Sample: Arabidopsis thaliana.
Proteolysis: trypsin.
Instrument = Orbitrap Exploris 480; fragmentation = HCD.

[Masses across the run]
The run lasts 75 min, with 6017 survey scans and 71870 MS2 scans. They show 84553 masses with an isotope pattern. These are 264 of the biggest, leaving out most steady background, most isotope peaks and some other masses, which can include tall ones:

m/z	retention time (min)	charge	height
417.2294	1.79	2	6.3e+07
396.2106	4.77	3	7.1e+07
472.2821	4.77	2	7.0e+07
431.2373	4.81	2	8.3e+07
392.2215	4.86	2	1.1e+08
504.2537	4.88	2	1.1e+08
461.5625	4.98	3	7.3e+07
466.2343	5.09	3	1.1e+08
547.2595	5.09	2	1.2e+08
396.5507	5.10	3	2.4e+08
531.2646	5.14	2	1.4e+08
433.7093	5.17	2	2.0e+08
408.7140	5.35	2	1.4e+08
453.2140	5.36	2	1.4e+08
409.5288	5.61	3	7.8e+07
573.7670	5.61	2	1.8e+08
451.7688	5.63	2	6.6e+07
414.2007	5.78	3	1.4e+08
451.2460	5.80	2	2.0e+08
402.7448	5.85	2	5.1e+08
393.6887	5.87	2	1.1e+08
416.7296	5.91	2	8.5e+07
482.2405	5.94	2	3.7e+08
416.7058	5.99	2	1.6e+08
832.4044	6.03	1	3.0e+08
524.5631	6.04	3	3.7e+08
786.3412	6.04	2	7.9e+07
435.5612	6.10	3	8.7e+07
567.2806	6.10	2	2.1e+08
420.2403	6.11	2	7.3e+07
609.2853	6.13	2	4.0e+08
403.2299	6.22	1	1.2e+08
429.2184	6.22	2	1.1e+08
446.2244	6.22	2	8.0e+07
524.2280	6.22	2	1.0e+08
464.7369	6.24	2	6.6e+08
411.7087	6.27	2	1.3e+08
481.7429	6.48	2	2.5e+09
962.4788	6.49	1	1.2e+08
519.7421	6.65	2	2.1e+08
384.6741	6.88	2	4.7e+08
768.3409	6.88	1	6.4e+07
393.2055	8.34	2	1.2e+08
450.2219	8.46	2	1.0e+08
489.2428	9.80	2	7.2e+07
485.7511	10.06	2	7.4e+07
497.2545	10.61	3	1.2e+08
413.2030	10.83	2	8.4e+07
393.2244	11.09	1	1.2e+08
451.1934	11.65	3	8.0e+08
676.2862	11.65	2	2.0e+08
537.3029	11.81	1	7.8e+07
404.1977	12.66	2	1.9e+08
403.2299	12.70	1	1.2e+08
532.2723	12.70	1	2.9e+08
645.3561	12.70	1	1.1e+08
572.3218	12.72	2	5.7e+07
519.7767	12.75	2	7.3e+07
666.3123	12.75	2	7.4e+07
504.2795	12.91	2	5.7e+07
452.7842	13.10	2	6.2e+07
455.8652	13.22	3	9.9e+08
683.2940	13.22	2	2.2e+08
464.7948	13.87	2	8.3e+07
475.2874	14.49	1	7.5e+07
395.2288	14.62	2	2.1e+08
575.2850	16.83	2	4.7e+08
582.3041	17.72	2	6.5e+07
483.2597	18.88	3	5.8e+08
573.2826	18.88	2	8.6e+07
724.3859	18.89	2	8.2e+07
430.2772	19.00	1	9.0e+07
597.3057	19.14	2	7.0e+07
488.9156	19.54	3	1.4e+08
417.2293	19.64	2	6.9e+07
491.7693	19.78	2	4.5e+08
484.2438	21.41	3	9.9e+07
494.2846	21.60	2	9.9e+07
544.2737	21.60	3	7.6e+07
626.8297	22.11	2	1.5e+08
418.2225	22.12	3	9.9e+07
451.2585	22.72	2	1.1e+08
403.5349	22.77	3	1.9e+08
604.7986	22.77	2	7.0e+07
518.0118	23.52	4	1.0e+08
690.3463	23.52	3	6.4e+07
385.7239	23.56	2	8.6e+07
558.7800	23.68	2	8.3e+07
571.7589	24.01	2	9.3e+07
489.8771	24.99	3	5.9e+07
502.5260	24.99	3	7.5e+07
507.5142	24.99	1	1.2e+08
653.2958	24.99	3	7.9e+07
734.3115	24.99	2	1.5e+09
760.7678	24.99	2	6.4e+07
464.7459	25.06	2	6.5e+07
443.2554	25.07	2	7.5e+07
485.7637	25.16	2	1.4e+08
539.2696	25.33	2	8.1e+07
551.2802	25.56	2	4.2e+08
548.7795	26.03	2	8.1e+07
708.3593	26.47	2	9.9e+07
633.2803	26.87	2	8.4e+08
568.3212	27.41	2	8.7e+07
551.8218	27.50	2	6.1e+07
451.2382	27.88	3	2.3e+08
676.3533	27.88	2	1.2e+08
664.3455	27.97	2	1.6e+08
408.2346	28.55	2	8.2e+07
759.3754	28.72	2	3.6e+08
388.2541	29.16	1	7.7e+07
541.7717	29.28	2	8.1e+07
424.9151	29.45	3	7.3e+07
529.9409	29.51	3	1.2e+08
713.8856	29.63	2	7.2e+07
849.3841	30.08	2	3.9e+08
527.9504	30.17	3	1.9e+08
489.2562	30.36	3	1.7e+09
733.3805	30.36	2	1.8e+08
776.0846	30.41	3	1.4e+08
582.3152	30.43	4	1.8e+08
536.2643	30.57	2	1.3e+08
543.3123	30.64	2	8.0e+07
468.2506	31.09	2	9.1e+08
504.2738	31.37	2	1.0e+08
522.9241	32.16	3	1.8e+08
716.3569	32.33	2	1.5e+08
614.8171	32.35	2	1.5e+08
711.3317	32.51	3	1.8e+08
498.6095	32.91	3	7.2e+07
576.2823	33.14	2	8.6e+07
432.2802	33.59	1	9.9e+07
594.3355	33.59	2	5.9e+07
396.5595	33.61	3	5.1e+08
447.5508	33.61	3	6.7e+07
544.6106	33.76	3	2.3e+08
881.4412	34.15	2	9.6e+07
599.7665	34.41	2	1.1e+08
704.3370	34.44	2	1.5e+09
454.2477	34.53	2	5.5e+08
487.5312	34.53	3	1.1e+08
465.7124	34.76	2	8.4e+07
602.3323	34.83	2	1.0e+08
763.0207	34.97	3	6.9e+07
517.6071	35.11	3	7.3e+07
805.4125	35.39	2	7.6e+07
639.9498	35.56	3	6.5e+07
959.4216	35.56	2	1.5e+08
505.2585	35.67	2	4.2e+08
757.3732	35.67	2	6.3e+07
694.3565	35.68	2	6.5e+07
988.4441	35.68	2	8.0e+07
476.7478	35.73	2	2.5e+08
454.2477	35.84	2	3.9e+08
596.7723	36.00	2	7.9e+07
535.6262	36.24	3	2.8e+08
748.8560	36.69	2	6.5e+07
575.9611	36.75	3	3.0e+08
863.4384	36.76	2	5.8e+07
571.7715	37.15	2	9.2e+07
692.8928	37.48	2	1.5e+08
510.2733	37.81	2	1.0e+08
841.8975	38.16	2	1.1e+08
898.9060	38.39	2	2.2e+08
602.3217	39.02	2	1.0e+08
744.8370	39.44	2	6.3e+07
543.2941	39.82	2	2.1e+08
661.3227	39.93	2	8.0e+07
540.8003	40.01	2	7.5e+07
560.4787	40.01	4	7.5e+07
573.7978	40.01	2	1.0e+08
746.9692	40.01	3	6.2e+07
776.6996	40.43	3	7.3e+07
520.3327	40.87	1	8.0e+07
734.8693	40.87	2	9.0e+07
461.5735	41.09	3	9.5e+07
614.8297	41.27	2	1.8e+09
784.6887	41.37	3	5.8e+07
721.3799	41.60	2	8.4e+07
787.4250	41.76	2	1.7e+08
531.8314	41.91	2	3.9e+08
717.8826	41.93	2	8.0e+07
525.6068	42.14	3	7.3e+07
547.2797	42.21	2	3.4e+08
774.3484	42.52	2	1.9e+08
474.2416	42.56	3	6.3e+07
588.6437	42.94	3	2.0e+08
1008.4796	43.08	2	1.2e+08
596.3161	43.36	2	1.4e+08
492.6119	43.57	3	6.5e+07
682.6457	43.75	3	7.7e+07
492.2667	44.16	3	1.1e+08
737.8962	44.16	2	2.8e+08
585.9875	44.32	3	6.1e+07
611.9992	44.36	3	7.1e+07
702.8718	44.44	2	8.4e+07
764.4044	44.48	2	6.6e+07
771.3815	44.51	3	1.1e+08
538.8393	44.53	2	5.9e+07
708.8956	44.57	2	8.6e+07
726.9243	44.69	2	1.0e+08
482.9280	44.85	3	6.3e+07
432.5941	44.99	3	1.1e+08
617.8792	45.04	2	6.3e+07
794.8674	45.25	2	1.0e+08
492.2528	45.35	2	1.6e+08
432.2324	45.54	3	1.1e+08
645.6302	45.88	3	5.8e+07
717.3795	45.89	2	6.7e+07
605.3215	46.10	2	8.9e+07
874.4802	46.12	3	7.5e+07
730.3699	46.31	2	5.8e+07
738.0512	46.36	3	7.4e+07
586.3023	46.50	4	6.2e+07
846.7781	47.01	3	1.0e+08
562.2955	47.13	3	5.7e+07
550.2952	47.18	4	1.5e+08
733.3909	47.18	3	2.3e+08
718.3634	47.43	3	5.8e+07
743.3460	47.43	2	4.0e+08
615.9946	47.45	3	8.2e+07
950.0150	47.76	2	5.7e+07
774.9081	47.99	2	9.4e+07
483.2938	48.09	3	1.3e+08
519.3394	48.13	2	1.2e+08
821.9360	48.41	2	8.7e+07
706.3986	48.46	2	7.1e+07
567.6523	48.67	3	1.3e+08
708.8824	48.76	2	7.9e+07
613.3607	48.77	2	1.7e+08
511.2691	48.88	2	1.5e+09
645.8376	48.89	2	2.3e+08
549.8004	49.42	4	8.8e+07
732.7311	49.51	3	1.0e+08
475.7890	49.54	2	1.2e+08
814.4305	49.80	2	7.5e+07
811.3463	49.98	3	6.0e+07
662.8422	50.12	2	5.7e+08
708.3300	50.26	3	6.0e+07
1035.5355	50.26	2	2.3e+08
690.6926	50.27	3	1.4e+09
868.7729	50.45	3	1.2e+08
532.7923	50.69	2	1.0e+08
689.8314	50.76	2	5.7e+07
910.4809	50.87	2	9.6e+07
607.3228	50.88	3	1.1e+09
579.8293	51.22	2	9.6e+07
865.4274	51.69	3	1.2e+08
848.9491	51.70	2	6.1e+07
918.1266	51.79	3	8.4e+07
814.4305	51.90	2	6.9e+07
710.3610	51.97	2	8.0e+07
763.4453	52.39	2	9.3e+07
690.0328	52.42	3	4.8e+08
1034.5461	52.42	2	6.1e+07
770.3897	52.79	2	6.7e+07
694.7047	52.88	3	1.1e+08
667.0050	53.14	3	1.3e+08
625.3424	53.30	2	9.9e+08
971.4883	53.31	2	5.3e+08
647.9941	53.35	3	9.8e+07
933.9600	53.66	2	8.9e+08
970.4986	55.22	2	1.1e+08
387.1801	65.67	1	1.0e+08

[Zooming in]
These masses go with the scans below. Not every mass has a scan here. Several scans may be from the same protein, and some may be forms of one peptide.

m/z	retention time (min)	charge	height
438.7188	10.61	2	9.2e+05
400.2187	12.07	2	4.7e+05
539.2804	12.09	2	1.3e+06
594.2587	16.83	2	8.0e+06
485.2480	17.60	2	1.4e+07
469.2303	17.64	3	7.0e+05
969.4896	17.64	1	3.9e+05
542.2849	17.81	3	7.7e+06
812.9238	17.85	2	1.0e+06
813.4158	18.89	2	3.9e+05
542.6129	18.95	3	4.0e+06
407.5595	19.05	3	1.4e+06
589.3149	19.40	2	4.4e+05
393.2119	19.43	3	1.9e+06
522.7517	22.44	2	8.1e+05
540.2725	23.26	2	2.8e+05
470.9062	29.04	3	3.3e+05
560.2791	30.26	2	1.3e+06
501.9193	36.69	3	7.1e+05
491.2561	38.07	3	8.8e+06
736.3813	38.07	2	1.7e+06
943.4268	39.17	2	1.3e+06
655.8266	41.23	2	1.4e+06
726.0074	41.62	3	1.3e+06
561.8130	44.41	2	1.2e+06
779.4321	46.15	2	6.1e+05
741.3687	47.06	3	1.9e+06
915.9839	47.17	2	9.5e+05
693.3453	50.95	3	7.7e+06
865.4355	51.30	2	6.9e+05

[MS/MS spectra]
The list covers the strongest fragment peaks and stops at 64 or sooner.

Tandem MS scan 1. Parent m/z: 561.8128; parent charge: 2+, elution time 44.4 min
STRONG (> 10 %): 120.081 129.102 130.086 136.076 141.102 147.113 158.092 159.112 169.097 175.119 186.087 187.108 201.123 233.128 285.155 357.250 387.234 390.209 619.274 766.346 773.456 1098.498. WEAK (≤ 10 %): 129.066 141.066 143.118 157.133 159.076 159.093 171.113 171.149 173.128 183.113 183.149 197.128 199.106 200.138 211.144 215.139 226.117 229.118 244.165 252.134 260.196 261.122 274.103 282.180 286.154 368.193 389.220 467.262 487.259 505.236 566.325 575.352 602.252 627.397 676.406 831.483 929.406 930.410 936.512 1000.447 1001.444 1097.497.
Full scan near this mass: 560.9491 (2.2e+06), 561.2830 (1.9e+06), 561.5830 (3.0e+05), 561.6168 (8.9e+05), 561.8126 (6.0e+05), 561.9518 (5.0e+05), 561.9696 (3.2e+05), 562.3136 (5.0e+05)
Peptide candidates: {"SVYPTAFPLK": "99%"}
Source protein: Glyoxylate/succinic semialdehyde reductase 2, chloroplastic (GLYR2, F4I907)
Explained peaks: 120.08 -> F immonium | 129.10 -> y1-H2O | 130.09 -> y1-NH3 | 136.08 -> Y immonium | 147.11 -> y1 | 159.11 -> a2 | 169.10 -> b2-H2O | 171.11 -> int PT-CO | 183.15 -> int PL-CO | 187.11 -> b2 | 199.11 -> int PT | 211.14 -> int PL | 233.13 -> int YP-CO | 260.20 -> y2 | 261.12 -> int YP | 357.25 -> y3 | 387.23 -> y7++ | 575.35 -> y5 | 676.41 -> y6 | 773.46 -> y7 | 936.51 -> y8

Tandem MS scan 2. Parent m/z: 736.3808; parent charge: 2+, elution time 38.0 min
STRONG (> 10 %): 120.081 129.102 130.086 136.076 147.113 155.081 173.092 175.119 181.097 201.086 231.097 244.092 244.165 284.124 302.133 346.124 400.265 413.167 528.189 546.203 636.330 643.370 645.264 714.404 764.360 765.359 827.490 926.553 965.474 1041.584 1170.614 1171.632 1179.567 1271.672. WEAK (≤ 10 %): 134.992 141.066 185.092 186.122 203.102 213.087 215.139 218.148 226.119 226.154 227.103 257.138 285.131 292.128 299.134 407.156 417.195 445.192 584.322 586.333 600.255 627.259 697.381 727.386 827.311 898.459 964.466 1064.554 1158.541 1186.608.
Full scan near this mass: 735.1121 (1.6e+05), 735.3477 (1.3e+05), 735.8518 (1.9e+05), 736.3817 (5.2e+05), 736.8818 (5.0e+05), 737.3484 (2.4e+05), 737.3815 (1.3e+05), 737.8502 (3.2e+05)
Peptide candidates: {"AETEDVIAGWRPK": "99%"}
Source protein: Valyl-tRNA synthetase (AT9943_LOCUS19329, A0A7G2F850)
Explained peaks: 129.10 -> y1-H2O | 130.09 -> y1-NH3 | 147.11 -> y1 | 173.09 -> a2 | 201.09 -> b2 | 203.10 -> int ET-CO | 213.09 -> int ET-H2O | 226.15 -> y2-H2O | 231.10 -> int ET | 244.17 -> y2 | 284.12 -> b3-H2O | 302.13 -> b3 | 346.12 -> int TED | 400.27 -> y3 | 413.17 -> b4-H2O | 445.19 -> int TEDV | 528.19 -> b5-H2O | 546.20 -> b5 | 627.26 -> b6-H2O | 636.33 -> y11++ | 643.37 -> y5 | 645.26 -> b6 | 697.38 -> y6-NH3 | 714.40 -> y6 | 827.49 -> y7 | 926.55 -> y8 | 1041.58 -> y9 | 1170.61 -> y10 | 1271.67 -> y11

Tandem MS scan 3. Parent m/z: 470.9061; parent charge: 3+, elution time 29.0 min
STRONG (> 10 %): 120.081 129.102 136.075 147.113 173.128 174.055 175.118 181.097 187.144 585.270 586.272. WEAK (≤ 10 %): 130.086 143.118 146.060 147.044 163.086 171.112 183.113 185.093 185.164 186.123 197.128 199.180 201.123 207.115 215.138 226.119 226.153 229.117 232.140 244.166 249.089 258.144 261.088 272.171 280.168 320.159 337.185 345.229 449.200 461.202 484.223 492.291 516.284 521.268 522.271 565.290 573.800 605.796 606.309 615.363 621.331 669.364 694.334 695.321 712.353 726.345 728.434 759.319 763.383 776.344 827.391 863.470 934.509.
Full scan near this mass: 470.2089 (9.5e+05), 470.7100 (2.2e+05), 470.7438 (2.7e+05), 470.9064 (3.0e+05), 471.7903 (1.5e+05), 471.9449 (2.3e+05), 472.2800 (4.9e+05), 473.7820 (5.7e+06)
Peptide candidates: {"SLM(+15.99)EANKEFLGR": "99%"}
Source protein: N-terminal acetyltransferase A complex auxiliary subunit NAA15 (NAA15, Q8VZM1)
Explained peaks: 120.08 -> F immonium | 173.13 -> a2 | 175.12 -> y1 | 183.11 -> b2-H2O | 201.12 -> b2 | 232.14 -> y2 | 320.16 -> a3 | 461.20 -> int LM(+15.99)EA | 492.29 -> y4 | 573.80 -> y10-CH4SO++ | 605.80 -> y10++ | 621.33 -> y5 | 863.47 -> y7 | 934.51 -> y8

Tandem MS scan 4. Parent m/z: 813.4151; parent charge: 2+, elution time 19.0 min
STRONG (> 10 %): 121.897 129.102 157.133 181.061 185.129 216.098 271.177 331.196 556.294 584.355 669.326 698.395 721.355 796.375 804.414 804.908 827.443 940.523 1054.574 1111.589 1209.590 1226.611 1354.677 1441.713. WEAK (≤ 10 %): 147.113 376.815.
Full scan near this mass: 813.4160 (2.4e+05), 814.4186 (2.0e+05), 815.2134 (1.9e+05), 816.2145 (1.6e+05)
Peptide candidates: {"ALSQN(+0.98)GNIENPRPSK": "99%"}
Source protein: Allene oxide cyclase 2, chloroplastic (AOC2, Q9LS02)
Explained peaks: 129.10 -> y1-H2O | 147.11 -> y1 | 157.13 -> a2 | 185.13 -> b2 | 216.10 -> int SQ | 331.20 -> y3 | 556.29 -> y10++ | 584.36 -> y5 | 669.33 -> y12-NH3++ | 698.40 -> y6 | 721.36 -> y13++ | 804.41 -> precursor-H2O++ | 804.91 -> precursor-NH3++ | 827.44 -> y7 | 940.52 -> y8 | 1054.57 -> y9 | 1111.59 -> y10 | 1209.59 -> y11-NH3 | 1226.61 -> y11 | 1354.68 -> y12 | 1441.71 -> y13

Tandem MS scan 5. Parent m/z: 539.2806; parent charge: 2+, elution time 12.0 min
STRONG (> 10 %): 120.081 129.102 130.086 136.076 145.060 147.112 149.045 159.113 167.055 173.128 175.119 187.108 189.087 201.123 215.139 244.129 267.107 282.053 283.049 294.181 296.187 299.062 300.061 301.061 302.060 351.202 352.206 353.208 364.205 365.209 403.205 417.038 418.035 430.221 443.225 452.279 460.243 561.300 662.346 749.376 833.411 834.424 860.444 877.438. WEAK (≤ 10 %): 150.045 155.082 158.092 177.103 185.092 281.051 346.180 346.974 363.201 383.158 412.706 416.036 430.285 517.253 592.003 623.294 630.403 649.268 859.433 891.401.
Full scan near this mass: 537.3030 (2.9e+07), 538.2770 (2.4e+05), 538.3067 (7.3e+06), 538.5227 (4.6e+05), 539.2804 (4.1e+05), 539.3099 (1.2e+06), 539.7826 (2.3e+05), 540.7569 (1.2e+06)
Peptide candidates: {"SLQSTTPSTR": "99%"}
Source protein: Glyoxylate/succinic semialdehyde reductase 2, chloroplastic (GLYR2, F4I907)
Explained peaks: 158.09 -> y1-NH3 | 173.13 -> a2 | 175.12 -> y1 | 201.12 -> b2 | 363.20 -> y3 | 430.22 -> y8-H2O++ | 443.23 -> y4-NH3 | 460.24 -> y4 | 517.25 -> b5 | 561.30 -> y5 | 662.35 -> y6 | 749.38 -> y7 | 859.43 -> y8-H2O | 877.44 -> y8

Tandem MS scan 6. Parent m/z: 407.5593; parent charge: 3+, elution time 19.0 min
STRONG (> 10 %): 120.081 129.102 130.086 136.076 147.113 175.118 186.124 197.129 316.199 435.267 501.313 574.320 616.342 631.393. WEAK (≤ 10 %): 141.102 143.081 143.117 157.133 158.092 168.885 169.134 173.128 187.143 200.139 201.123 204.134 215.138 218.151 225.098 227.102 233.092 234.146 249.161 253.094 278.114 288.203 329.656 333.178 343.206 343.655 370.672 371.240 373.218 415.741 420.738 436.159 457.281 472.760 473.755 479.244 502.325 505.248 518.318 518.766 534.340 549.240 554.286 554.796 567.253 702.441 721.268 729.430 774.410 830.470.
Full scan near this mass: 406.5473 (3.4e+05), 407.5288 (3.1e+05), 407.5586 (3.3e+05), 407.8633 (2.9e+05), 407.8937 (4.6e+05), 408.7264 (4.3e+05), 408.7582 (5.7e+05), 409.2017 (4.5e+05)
Peptide candidates: {"IYNTLDKPTR": "99%"}
Source protein: sn-2 acyl-lipid omega-3 desaturase (ferredoxin), chloroplastic (FAD7, P46310)
Explained peaks: 136.08 -> Y immonium | 158.09 -> y1-NH3 | 175.12 -> y1 | 249.16 -> a2 | 373.22 -> y3 | 415.74 -> y7++ | 472.76 -> y8++ | 501.31 -> y4 | 554.29 -> y9++ | 616.34 -> y5 | 729.43 -> y6 | 830.47 -> y7

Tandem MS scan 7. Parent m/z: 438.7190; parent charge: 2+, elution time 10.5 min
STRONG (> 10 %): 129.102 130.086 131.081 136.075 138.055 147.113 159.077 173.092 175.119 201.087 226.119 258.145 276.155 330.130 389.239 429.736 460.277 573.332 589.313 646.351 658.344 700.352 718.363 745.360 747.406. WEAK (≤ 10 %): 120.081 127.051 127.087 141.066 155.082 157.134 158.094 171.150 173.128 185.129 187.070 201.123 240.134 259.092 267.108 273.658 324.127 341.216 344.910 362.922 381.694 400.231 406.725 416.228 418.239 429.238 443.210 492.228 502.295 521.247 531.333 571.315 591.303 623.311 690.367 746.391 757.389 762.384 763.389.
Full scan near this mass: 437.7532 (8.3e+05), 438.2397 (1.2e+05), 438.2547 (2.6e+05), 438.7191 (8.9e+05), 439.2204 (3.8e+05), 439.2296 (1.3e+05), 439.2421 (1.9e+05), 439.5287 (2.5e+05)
Peptide candidates: {"SAEEALEK": "99%"}
Source protein: Valyl-tRNA synthetase (AT9943_LOCUS19329, A0A7G2F850)
Explained peaks: 129.10 -> y1-H2O | 130.09 -> y1-NH3 | 131.08 -> a2 | 141.07 -> b2-H2O | 147.11 -> y1 | 159.08 -> b2 | 258.15 -> y2-H2O | 276.16 -> y2 | 330.13 -> int AEE | 389.24 -> y3 | 443.21 -> int EEAL | 460.28 -> y4 | 571.32 -> y5-H2O | 589.31 -> y5 | 700.35 -> y6-H2O | 718.36 -> y6

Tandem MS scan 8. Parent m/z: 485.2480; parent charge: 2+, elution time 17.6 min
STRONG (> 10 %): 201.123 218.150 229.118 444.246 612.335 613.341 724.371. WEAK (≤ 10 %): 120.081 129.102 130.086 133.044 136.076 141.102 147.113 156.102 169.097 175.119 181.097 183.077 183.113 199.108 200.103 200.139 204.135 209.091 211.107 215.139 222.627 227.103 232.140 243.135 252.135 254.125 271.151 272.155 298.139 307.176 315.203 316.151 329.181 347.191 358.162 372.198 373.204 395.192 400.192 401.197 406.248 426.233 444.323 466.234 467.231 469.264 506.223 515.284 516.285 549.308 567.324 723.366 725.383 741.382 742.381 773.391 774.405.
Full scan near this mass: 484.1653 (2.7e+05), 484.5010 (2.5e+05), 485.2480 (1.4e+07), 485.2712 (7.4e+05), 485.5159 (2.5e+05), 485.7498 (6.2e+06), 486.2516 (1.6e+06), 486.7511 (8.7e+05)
Peptide candidates: {"DIEPAPEAK": "99%"}
Source protein: Allene oxide cyclase 2, chloroplastic (AOC2, Q9LS02)
Explained peaks: 129.10 -> y1-H2O | 130.09 -> y1-NH3 | 141.10 -> int PA-CO | 147.11 -> y1 | 169.10 -> int PA | 199.11 -> int EP-CO | 200.14 -> y2-H2O | 201.12 -> a2 | 209.09 -> int EP-H2O | 211.11 -> b2-H2O | 215.14 -> int IE-CO | 218.15 -> y2 | 222.63 -> y4++ | 227.10 -> int EP | 229.12 -> b2 | 243.14 -> int IE | 298.14 -> int EPA | 329.18 -> y3-H2O | 347.19 -> y3 | 358.16 -> b3 | 395.19 -> int EPAP | 426.23 -> y4-H2O | 444.25 -> y4 | 515.28 -> y5 | 612.34 -> y6 | 723.37 -> y7-H2O | 741.38 -> y7

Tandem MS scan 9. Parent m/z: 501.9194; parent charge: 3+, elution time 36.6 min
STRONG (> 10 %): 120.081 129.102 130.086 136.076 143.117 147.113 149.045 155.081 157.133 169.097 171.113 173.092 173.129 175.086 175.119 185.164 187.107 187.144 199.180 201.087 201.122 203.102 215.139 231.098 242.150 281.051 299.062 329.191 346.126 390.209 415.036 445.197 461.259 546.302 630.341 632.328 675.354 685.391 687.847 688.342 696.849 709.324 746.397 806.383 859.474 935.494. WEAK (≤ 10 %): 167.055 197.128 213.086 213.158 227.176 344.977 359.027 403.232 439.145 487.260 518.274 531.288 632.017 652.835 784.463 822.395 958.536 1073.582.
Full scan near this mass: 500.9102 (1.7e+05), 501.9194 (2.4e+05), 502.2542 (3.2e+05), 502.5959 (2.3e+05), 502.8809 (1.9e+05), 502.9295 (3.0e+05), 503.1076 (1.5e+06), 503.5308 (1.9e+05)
Compared with scan 2, this peptide measures about 31.99 Da heavier. Recurring here: scan 2's b2 and y1. Moved by the same mass: scan 2's y5 to 675.35, y6 to 746.40, y7 to 859.47, y8 to 958.54, y9 to 1073.58.
Peptide candidates: {"AETEDVIAGW(+31.99)RPK": "85%"}
Source protein: Valyl-tRNA synthetase (AT9943_LOCUS19329, A0A7G2F850)
Explained peaks: 129.10 -> y1-H2O | 130.09 -> y1-NH3 | 147.11 -> y1 | 173.09 -> a2 | 201.09 -> b2 | 242.15 -> int IAG | 346.13 -> int TED | 675.35 -> y5 | 746.40 -> y6 | 859.47 -> y7 | 958.54 -> y8 | 1073.58 -> y9

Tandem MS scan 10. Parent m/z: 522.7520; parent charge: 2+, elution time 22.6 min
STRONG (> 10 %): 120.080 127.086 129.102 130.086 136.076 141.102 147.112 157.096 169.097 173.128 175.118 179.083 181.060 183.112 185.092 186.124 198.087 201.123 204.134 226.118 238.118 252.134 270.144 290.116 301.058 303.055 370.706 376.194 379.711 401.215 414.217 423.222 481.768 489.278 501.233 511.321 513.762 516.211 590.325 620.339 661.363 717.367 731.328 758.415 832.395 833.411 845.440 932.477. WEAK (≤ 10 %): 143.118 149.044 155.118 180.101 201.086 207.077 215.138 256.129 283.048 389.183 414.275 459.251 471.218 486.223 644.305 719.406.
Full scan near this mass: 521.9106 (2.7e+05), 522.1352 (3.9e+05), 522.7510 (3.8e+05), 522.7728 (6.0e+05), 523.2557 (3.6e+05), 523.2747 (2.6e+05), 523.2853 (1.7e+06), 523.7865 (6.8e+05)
Peptide candidates: {"(+42.01)-ASISNEPER": "90%"}
Source protein: Ran-binding protein 1 homolog b (RANBP1B, Q8RWG8)
Explained peaks: 175.12 -> y1 | 201.09 -> b2 | 401.22 -> y3 | 644.31 -> y5 | 731.33 -> y6
Likely co-fragmented peptide: LSSPATLNSR, charge 2, m/z 523.29; its peaks: 201.12 -> b2 | 376.19 -> y3 | 489.28 -> y4 | 590.33 -> y5 | 661.36 -> y6 | 758.42 -> y7 | 845.44 -> y8 | 932.48 -> y9

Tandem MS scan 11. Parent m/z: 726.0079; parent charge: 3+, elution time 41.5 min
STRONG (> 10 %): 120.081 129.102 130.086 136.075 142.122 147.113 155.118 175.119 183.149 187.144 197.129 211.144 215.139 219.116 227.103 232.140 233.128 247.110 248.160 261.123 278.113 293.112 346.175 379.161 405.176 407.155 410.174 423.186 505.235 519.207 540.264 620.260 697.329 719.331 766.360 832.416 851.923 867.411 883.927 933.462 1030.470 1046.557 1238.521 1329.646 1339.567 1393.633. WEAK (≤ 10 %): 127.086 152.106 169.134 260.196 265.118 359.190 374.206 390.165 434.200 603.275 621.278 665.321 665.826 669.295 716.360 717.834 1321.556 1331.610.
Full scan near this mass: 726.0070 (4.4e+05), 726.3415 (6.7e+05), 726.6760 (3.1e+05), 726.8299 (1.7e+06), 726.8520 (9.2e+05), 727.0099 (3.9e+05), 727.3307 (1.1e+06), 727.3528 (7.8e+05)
Peptide candidates: {"M(+15.99)VYPYLPEEM(+15.99)RNPETFK": "90%"}
Source protein: Protein TIC 40, chloroplastic (TIC40, Q9FMD5)
Explained peaks: 120.08 -> F immonium | 129.10 -> y1-H2O | 130.09 -> y1-NH3 | 136.08 -> Y immonium | 147.11 -> y1 | 219.12 -> a2 | 247.11 -> b2 | 346.18 -> b3-CH4SO | 374.21 -> int PYL | 410.17 -> b3 | 665.32 -> y11-CH4SO++ | 665.83 -> y11-CH4SO++ iso1 | 697.33 -> y11++ | 851.92 -> y14-CH4SO++ | 883.93 -> y14++ | 1329.65 -> y11-CH4SO | 1393.63 -> y11

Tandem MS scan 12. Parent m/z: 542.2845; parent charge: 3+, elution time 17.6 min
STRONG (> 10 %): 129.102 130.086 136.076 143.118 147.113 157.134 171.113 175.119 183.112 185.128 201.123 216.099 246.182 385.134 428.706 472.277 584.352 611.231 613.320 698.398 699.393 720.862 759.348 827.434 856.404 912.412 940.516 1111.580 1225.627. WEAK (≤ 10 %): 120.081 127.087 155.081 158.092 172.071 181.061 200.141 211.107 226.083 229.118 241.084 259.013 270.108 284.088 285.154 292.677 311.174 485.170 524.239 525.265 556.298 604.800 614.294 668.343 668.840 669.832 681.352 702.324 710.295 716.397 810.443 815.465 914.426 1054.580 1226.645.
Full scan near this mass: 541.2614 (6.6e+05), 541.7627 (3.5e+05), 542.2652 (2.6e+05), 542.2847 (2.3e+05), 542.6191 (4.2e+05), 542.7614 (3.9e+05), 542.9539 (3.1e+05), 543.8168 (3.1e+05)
Relative to scan 4, the neutral mass is about 0.98 Da lighter. Recurring here: scan 4's y1, y5, y6, y7, y8, y9, y10 and y10++. Moved by the same mass, divided by the ion's charge: scan 4's y11 to 1225.63, y13++ to 720.86.
Peptide candidates: {"ALSQNGNIENPRPSK": "99%"}
Source protein: Allene oxide cyclase 2, chloroplastic (AOC2, Q9LS02)
Explained peaks: 129.10 -> y1-H2O | 130.09 -> y1-NH3 | 147.11 -> y1 | 157.13 -> a2 | 185.13 -> b2 | 285.15 -> int GNI | 292.68 -> y5++ | 556.30 -> y10++ | 584.35 -> y5 | 604.80 -> y11-NH3++ | 613.32 -> y11++ | 668.34 -> y12-H2O++ | 668.84 -> y12-NH3++ | 698.40 -> y6 | 720.86 -> y13++ | 827.43 -> y7 | 940.52 -> y8 | 1054.58 -> y9 | 1111.58 -> y10 | 1225.63 -> y11
Likely co-fragmented peptide: EVPGDDPEVK, charge 2, m/z 542.76; its peaks: 229.12 -> b2 | 246.18 -> y2 | 472.28 -> y4 | 710.30 -> b7 | 759.35 -> y7 | 856.40 -> y8

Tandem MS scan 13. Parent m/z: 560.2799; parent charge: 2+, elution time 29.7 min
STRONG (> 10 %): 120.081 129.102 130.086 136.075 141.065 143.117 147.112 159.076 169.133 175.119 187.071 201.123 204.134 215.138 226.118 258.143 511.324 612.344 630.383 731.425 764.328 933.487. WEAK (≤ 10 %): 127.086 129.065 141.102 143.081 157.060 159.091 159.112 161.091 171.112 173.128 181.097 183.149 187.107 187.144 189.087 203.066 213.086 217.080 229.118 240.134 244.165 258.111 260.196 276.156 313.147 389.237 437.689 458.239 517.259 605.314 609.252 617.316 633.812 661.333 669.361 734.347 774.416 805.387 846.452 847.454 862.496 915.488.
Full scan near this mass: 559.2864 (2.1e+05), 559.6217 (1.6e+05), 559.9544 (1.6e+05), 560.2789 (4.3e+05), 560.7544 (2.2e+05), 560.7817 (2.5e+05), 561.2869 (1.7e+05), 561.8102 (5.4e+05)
Peptide candidates: {"DASDTAGLLEK": "99%"}
Source protein: Ran-binding protein 1 homolog b (RANBP1B, Q8RWG8)
Explained peaks: 129.10 -> y1-H2O | 130.09 -> y1-NH3 | 147.11 -> y1 | 159.08 -> a2 | 187.07 -> b2 | 258.14 -> y2-H2O | 276.16 -> y2 | 389.24 -> y3 | 458.24 -> y9-H2O++ | 630.38 -> y6 | 731.43 -> y7 | 846.45 -> y8 | 915.49 -> y9-H2O | 933.49 -> y9

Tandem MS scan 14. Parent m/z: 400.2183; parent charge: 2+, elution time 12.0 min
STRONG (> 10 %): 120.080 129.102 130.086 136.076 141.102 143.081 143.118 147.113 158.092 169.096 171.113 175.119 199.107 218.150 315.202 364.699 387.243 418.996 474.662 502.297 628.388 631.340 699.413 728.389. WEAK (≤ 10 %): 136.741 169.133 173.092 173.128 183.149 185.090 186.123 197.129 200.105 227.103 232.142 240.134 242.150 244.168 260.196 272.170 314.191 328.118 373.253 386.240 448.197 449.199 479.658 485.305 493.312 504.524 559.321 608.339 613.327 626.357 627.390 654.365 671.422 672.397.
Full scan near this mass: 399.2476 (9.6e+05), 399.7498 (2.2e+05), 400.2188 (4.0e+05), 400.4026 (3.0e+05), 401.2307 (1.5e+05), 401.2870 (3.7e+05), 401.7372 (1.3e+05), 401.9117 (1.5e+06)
Peptide candidates: {"APEEVVR": "98%"}
Source protein: Valyl-tRNA synthetase (AT9943_LOCUS19329, A0A7G2F850)
Explained peaks: 141.10 -> a2 | 158.09 -> y1-NH3 | 169.10 -> b2 | 175.12 -> y1 | 364.70 -> y6++ | 373.25 -> y3 | 502.30 -> y4 | 613.33 -> y5-H2O | 631.34 -> y5 | 728.39 -> y6
Likely co-fragmented peptide: VAAAVAPAK, charge 2, m/z 399.25; its peaks: 147.11 -> y1 | 171.11 -> b2 | 218.15 -> y2 | 242.15 -> b3 | 315.20 -> y3 | 386.24 -> y4 | 485.31 -> y5

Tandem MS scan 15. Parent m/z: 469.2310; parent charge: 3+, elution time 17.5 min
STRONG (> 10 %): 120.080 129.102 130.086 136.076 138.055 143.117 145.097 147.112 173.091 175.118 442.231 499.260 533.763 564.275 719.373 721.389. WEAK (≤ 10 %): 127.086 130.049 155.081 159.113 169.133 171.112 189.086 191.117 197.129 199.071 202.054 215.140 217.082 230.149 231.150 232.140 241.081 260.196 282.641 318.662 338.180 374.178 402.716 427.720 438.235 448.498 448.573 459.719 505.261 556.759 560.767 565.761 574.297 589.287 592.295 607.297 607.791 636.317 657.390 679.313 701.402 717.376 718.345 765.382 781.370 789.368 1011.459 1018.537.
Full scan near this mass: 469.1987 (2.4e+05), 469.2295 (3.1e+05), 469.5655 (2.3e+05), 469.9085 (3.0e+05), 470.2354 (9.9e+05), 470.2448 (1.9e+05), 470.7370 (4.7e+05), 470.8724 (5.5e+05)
Peptide candidates: {"KFPDHGETLSM(+15.99)K": "90%"}
Source protein: N-terminal acetyltransferase A complex auxiliary subunit NAA15 (NAA15, Q8VZM1)
Explained peaks: 120.08 -> F immonium | 129.10 -> y1-H2O | 130.09 -> y1-NH3 | 147.11 -> y1 | 230.15 -> y2-CH4SO | 427.72 -> y8-CH4SO++ | 459.72 -> y8++ | 533.76 -> y10-CH4SO++ | 556.76 -> y10-H2O++ | 565.76 -> y10++ | 607.30 -> b5-H2O | 717.38 -> y7-CH4SO | 781.37 -> y7

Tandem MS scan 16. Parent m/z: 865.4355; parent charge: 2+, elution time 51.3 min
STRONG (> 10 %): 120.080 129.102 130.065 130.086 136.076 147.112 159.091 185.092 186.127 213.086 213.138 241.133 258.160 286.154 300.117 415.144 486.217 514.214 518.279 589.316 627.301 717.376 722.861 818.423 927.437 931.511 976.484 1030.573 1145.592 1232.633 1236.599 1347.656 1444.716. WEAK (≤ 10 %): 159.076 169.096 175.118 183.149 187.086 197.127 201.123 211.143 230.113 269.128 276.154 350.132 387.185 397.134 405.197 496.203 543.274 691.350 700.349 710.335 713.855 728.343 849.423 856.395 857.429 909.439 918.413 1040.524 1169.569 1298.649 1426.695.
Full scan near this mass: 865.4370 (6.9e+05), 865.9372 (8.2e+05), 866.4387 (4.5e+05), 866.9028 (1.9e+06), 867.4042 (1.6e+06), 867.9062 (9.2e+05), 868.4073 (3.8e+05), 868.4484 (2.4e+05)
Peptide candidates: {"WVPDSDVITQALEEK": "99%"}
Source protein: Valyl-tRNA synthetase (AT9943_LOCUS19329, A0A7G2F850)
Explained peaks: 129.10 -> y1-H2O | 130.09 -> y1-NH3 | 147.11 -> y1 | 159.09 -> W immonium | 185.09 -> int PD-CO | 197.13 -> int VP | 213.09 -> int PD | 230.11 -> int TQ | 258.16 -> a2 | 276.15 -> y2 | 286.15 -> b2 | 300.12 -> int PDS | 387.19 -> y3-H2O | 405.20 -> y3 | 415.14 -> int PDSD | 514.21 -> int PDSDV | 518.28 -> y4 | 589.32 -> y5 | 700.35 -> y6-NH3 | 713.86 -> y13-H2O++ | 717.38 -> y6 | 722.86 -> y13++ | 818.42 -> y7 | 931.51 -> y8 | 1030.57 -> y9 | 1145.59 -> y10 | 1232.63 -> y11 | 1347.66 -> y12 | 1426.70 -> y13-H2O | 1444.72 -> y13

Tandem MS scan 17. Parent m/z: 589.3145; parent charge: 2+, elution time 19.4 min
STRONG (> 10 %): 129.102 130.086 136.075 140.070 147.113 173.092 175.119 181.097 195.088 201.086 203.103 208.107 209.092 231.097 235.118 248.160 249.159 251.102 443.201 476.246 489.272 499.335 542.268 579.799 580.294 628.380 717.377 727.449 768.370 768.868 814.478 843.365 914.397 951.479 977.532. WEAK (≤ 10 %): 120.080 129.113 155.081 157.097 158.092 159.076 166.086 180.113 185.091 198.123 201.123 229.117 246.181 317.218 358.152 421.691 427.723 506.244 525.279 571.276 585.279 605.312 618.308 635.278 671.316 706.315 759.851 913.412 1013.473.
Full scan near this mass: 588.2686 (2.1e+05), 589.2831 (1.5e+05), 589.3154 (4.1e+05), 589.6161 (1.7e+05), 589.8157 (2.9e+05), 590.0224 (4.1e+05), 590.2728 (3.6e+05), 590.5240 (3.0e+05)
Peptide candidates: {"AEYSVEPVKR": "99%"}
Source protein: Valyl-tRNA synthetase (AT9943_LOCUS19329, A0A7G2F850)
Explained peaks: 129.11 -> R immonium | 136.08 -> Y immonium | 158.09 -> y1-NH3 | 173.09 -> a2 | 175.12 -> y1 | 201.09 -> b2 | 489.27 -> y8++ | 499.34 -> y4 | 628.38 -> y5 | 727.45 -> y6 | 814.48 -> y7 | 977.53 -> y8

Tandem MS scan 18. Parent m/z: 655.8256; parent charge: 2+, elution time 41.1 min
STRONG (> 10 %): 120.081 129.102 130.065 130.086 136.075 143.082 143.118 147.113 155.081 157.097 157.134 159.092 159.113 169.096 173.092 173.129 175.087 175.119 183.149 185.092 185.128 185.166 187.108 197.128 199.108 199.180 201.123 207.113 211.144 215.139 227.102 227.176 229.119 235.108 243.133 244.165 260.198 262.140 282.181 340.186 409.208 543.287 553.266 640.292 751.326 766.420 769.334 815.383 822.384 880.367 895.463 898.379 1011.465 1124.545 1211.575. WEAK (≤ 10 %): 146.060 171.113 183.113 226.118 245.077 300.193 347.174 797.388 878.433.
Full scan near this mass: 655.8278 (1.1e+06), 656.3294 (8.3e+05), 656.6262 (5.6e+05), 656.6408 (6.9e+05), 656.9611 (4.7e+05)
Peptide candidates: {"VSLLEESGSFDK": "99%"}
Source protein: N-terminal acetyltransferase A complex auxiliary subunit NAA15 (NAA15, Q8VZM1)
Explained peaks: 120.08 -> F immonium | 129.10 -> y1-H2O | 130.09 -> y1-NH3 | 147.11 -> y1 | 159.11 -> a2 | 169.10 -> b2-H2O | 173.13 -> int SL-CO | 183.11 -> int SL-H2O | 187.11 -> b2 | 199.18 -> int LL-CO | 201.12 -> int SL | 207.11 -> int SF-CO | 215.14 -> int LE-CO | 227.18 -> int LL | 235.11 -> int SF | 243.13 -> int LE | 262.14 -> y2 | 282.18 -> b3-H2O | 300.19 -> b3 | 409.21 -> y3 | 553.27 -> y5 | 640.29 -> y6 | 751.33 -> y7-H2O | 769.33 -> y7 | 880.37 -> y8-H2O | 898.38 -> y8 | 1011.47 -> y9 | 1124.55 -> y10 | 1211.58 -> y11

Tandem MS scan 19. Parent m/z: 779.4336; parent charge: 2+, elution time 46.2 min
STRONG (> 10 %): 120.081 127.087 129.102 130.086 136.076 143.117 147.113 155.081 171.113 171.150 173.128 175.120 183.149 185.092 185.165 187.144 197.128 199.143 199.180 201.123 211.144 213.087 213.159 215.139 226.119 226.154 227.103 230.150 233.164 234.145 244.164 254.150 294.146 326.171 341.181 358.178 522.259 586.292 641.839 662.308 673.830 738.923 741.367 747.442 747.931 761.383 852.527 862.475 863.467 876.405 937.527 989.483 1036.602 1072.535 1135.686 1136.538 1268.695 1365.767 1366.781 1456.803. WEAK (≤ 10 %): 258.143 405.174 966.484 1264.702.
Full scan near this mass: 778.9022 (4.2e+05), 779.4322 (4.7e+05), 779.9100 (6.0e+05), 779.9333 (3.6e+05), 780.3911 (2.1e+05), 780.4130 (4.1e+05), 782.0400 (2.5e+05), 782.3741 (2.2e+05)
Peptide candidates: {"KPDILEQLVVEM(+15.99)K": "99%"}
Source protein: N-terminal acetyltransferase A complex auxiliary subunit NAA15 (NAA15, Q8VZM1)
Explained peaks: 129.10 -> y1-H2O | 130.09 -> y1-NH3 | 147.11 -> y1 | 226.15 -> b2 | 230.15 -> y2-CH4SO | 294.15 -> y2 | 341.18 -> b3 | 405.17 -> y3-H2O | 522.26 -> y4 | 862.48 -> y7 | 937.53 -> b8 | 1036.60 -> b9 | 1135.69 -> b10 | 1264.70 -> b11 | 1365.77 -> y12-CH4SO | 1366.78 -> y12-CH4SO iso1

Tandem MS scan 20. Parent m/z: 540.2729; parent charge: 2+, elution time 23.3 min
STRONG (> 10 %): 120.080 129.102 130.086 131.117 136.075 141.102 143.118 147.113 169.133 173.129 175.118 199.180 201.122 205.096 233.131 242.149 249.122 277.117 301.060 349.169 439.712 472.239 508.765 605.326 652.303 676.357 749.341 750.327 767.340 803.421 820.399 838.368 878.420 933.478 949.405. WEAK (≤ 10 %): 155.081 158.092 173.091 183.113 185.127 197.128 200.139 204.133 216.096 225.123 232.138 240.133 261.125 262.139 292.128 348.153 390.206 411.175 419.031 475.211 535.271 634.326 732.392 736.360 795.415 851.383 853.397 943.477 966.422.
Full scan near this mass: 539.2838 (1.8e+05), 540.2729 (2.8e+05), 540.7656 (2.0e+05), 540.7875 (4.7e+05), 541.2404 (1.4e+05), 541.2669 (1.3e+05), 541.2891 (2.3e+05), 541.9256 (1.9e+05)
Peptide candidates: {"FEALQSEAGK": "90%"}
Source protein: DCC family protein At1g52590, chloroplastic (At1g52590, Q9SSR1)
Explained peaks: 120.08 -> F immonium | 129.10 -> y1-H2O | 130.09 -> y1-NH3 | 147.11 -> y1 | 204.13 -> y2 | 249.12 -> a2 | 277.12 -> b2 | 348.15 -> b3 | 732.39 -> y7 | 803.42 -> y8

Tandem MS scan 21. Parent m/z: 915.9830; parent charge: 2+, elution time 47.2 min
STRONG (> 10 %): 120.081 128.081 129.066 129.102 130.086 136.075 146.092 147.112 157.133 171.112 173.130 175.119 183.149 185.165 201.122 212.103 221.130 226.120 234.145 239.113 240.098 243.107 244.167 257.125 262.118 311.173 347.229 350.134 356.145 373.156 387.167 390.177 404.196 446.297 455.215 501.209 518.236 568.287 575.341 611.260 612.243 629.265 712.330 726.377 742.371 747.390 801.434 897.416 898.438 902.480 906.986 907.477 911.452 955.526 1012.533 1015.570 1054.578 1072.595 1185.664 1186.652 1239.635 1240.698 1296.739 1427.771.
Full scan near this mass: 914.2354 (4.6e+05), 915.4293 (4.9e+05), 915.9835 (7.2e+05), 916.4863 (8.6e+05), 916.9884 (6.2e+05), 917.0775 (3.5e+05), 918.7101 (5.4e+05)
Peptide candidates: {"QQFNQIGLTPEEVISK": "99%"}
Source protein: Protein TIC 40, chloroplastic (TIC40, Q9FMD5)
Explained peaks: 120.08 -> F immonium | 129.10 -> y1-H2O | 130.09 -> y1-NH3 | 147.11 -> y1 | 171.11 -> int IG | 173.13 -> int IS-CO | 201.12 -> int IS | 234.15 -> y2 | 239.11 -> b2-H2O | 240.10 -> b2-NH3 | 243.11 -> int NQ | 257.13 -> b2 | 262.12 -> int FN | 347.23 -> y3 | 356.15 -> int PEE | 387.17 -> b3-NH3 | 390.18 -> int QFN | 404.20 -> b3 | 446.30 -> y4 | 455.22 -> int PEEV | 501.21 -> b4-NH3 | 518.24 -> b4 | 575.34 -> y5 | 629.27 -> b5-NH3 | 801.43 -> y7 | 902.48 -> y8 | 906.99 -> precursor-H2O++ | 907.48 -> precursor-NH3++ | 1012.53 -> b9-H2O | 1015.57 -> y9 | 1054.58 -> y10-H2O | 1072.60 -> y10 | 1185.66 -> y11 | 1427.77 -> y13

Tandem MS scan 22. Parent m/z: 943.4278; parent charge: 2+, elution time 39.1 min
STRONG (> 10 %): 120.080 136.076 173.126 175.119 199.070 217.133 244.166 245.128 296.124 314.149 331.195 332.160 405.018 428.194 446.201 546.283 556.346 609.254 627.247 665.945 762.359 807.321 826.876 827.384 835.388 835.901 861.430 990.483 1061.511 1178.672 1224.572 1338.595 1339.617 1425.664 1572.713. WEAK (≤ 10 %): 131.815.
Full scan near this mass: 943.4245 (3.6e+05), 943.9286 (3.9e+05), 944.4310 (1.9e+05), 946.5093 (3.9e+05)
Peptide candidates: {"ESPFSNYAEVSETNSPK": "99%"}
Source protein: Protein TIC 40, chloroplastic (TIC40, Q9FMD5)
Explained peaks: 120.08 -> F immonium | 136.08 -> Y immonium | 199.07 -> b2-H2O | 217.13 -> int PF-CO | 244.17 -> y2 | 245.13 -> int PF | 296.12 -> b3-H2O | 314.15 -> int SPF-H2O | 331.20 -> y3 | 332.16 -> int SPF | 446.20 -> int PFSN | 546.28 -> y5 | 762.36 -> y7 | 807.32 -> b7-H2O | 826.88 -> y15-NH3++ | 827.38 -> y15-NH3++ iso1 | 835.39 -> y15++ | 861.43 -> y8 | 990.48 -> y9 | 1061.51 -> y10 | 1224.57 -> y11 | 1338.60 -> y12 | 1425.66 -> y13 | 1572.71 -> y14

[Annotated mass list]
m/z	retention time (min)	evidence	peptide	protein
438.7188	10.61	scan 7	SAEEALEK	Valyl-tRNA synthetase (A0A7G2F850)
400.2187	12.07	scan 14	APEEVVR	Valyl-tRNA synthetase (A0A7G2F850)
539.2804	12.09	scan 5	SLQSTTPSTR	GLYR2
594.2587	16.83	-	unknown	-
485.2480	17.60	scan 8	DIEPAPEAK	AOC2
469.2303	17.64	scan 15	KFPDHGETLSM(+15.99)K	NAA15
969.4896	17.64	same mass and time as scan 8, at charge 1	DIEPAPEAK	AOC2
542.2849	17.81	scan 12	ALSQNGNIENPRPSK	AOC2
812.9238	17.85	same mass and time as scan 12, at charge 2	ALSQNGNIENPRPSK	AOC2
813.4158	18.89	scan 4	ALSQN(+0.98)GNIENPRPSK	AOC2
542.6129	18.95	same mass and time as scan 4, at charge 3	ALSQN(+0.98)GNIENPRPSK	AOC2
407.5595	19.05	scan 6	IYNTLDKPTR	FAD7
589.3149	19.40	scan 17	AEYSVEPVKR	Valyl-tRNA synthetase (A0A7G2F850)
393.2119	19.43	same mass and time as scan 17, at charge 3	AEYSVEPVKR	Valyl-tRNA synthetase (A0A7G2F850)
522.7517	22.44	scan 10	(+42.01)-ASISNEPER	RANBP1B
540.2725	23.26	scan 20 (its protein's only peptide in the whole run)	FEALQSEAGK	At1g52590 (rests on one peptide)
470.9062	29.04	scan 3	SLM(+15.99)EANKEFLGR	NAA15
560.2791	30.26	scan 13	DASDTAGLLEK	RANBP1B
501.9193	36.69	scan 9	AETEDVIAGW(+31.99)RPK	Valyl-tRNA synthetase (A0A7G2F850)
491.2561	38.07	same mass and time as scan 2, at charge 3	AETEDVIAGWRPK	Valyl-tRNA synthetase (A0A7G2F850)
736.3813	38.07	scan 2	AETEDVIAGWRPK	Valyl-tRNA synthetase (A0A7G2F850)
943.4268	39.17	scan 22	ESPFSNYAEVSETNSPK	TIC40
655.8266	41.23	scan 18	VSLLEESGSFDK	NAA15
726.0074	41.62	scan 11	M(+15.99)VYPYLPEEM(+15.99)RNPETFK	TIC40
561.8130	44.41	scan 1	SVYPTAFPLK	GLYR2
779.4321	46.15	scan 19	KPDILEQLVVEM(+15.99)K	NAA15
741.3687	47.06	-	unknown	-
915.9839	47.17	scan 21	QQFNQIGLTPEEVISK	TIC40
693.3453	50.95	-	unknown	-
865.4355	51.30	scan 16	WVPDSDVITQALEEK	Valyl-tRNA synthetase (A0A7G2F850)

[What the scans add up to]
- Scans 1 and 5: 2 peptides of Glyoxylate/succinic semialdehyde reductase 2, chloroplastic (GLYR2, F4I907). These scans cover residues 52-61 and 291-300 of its 358 residues.
- Scans 2, 7, 9, 14, 16 and 17: 5 peptides of Valyl-tRNA synthetase (AT9943_LOCUS19329, A0A7G2F850). These scans cover residues 630-644, 758-770, 1284-1291, 1613-1622 and 1723-1729 of its 2462 residues.
- Scans 3, 15, 18 and 19: 4 peptides of N-terminal acetyltransferase A complex auxiliary subunit NAA15 (NAA15, Q8VZM1). These scans cover residues 38-49, 196-207, 346-358 and 747-758 of its 897 residues.
- Scans 4, 8 and 12: 2 peptides of Allene oxide cyclase 2, chloroplastic (AOC2, Q9LS02). These scans cover residues 66-80 and 232-240 of its 253 residues.
- Scans 10 and 13: 2 peptides of Ran-binding protein 1 homolog b (RANBP1B, Q8RWG8). These scans cover residues 2-10 and 170-180 of its 217 residues.
- Scans 11, 21 and 22: 3 peptides of Protein TIC 40, chloroplastic (TIC40, Q9FMD5). These scans cover residues 246-262, 316-332 and 377-392 of its 447 residues.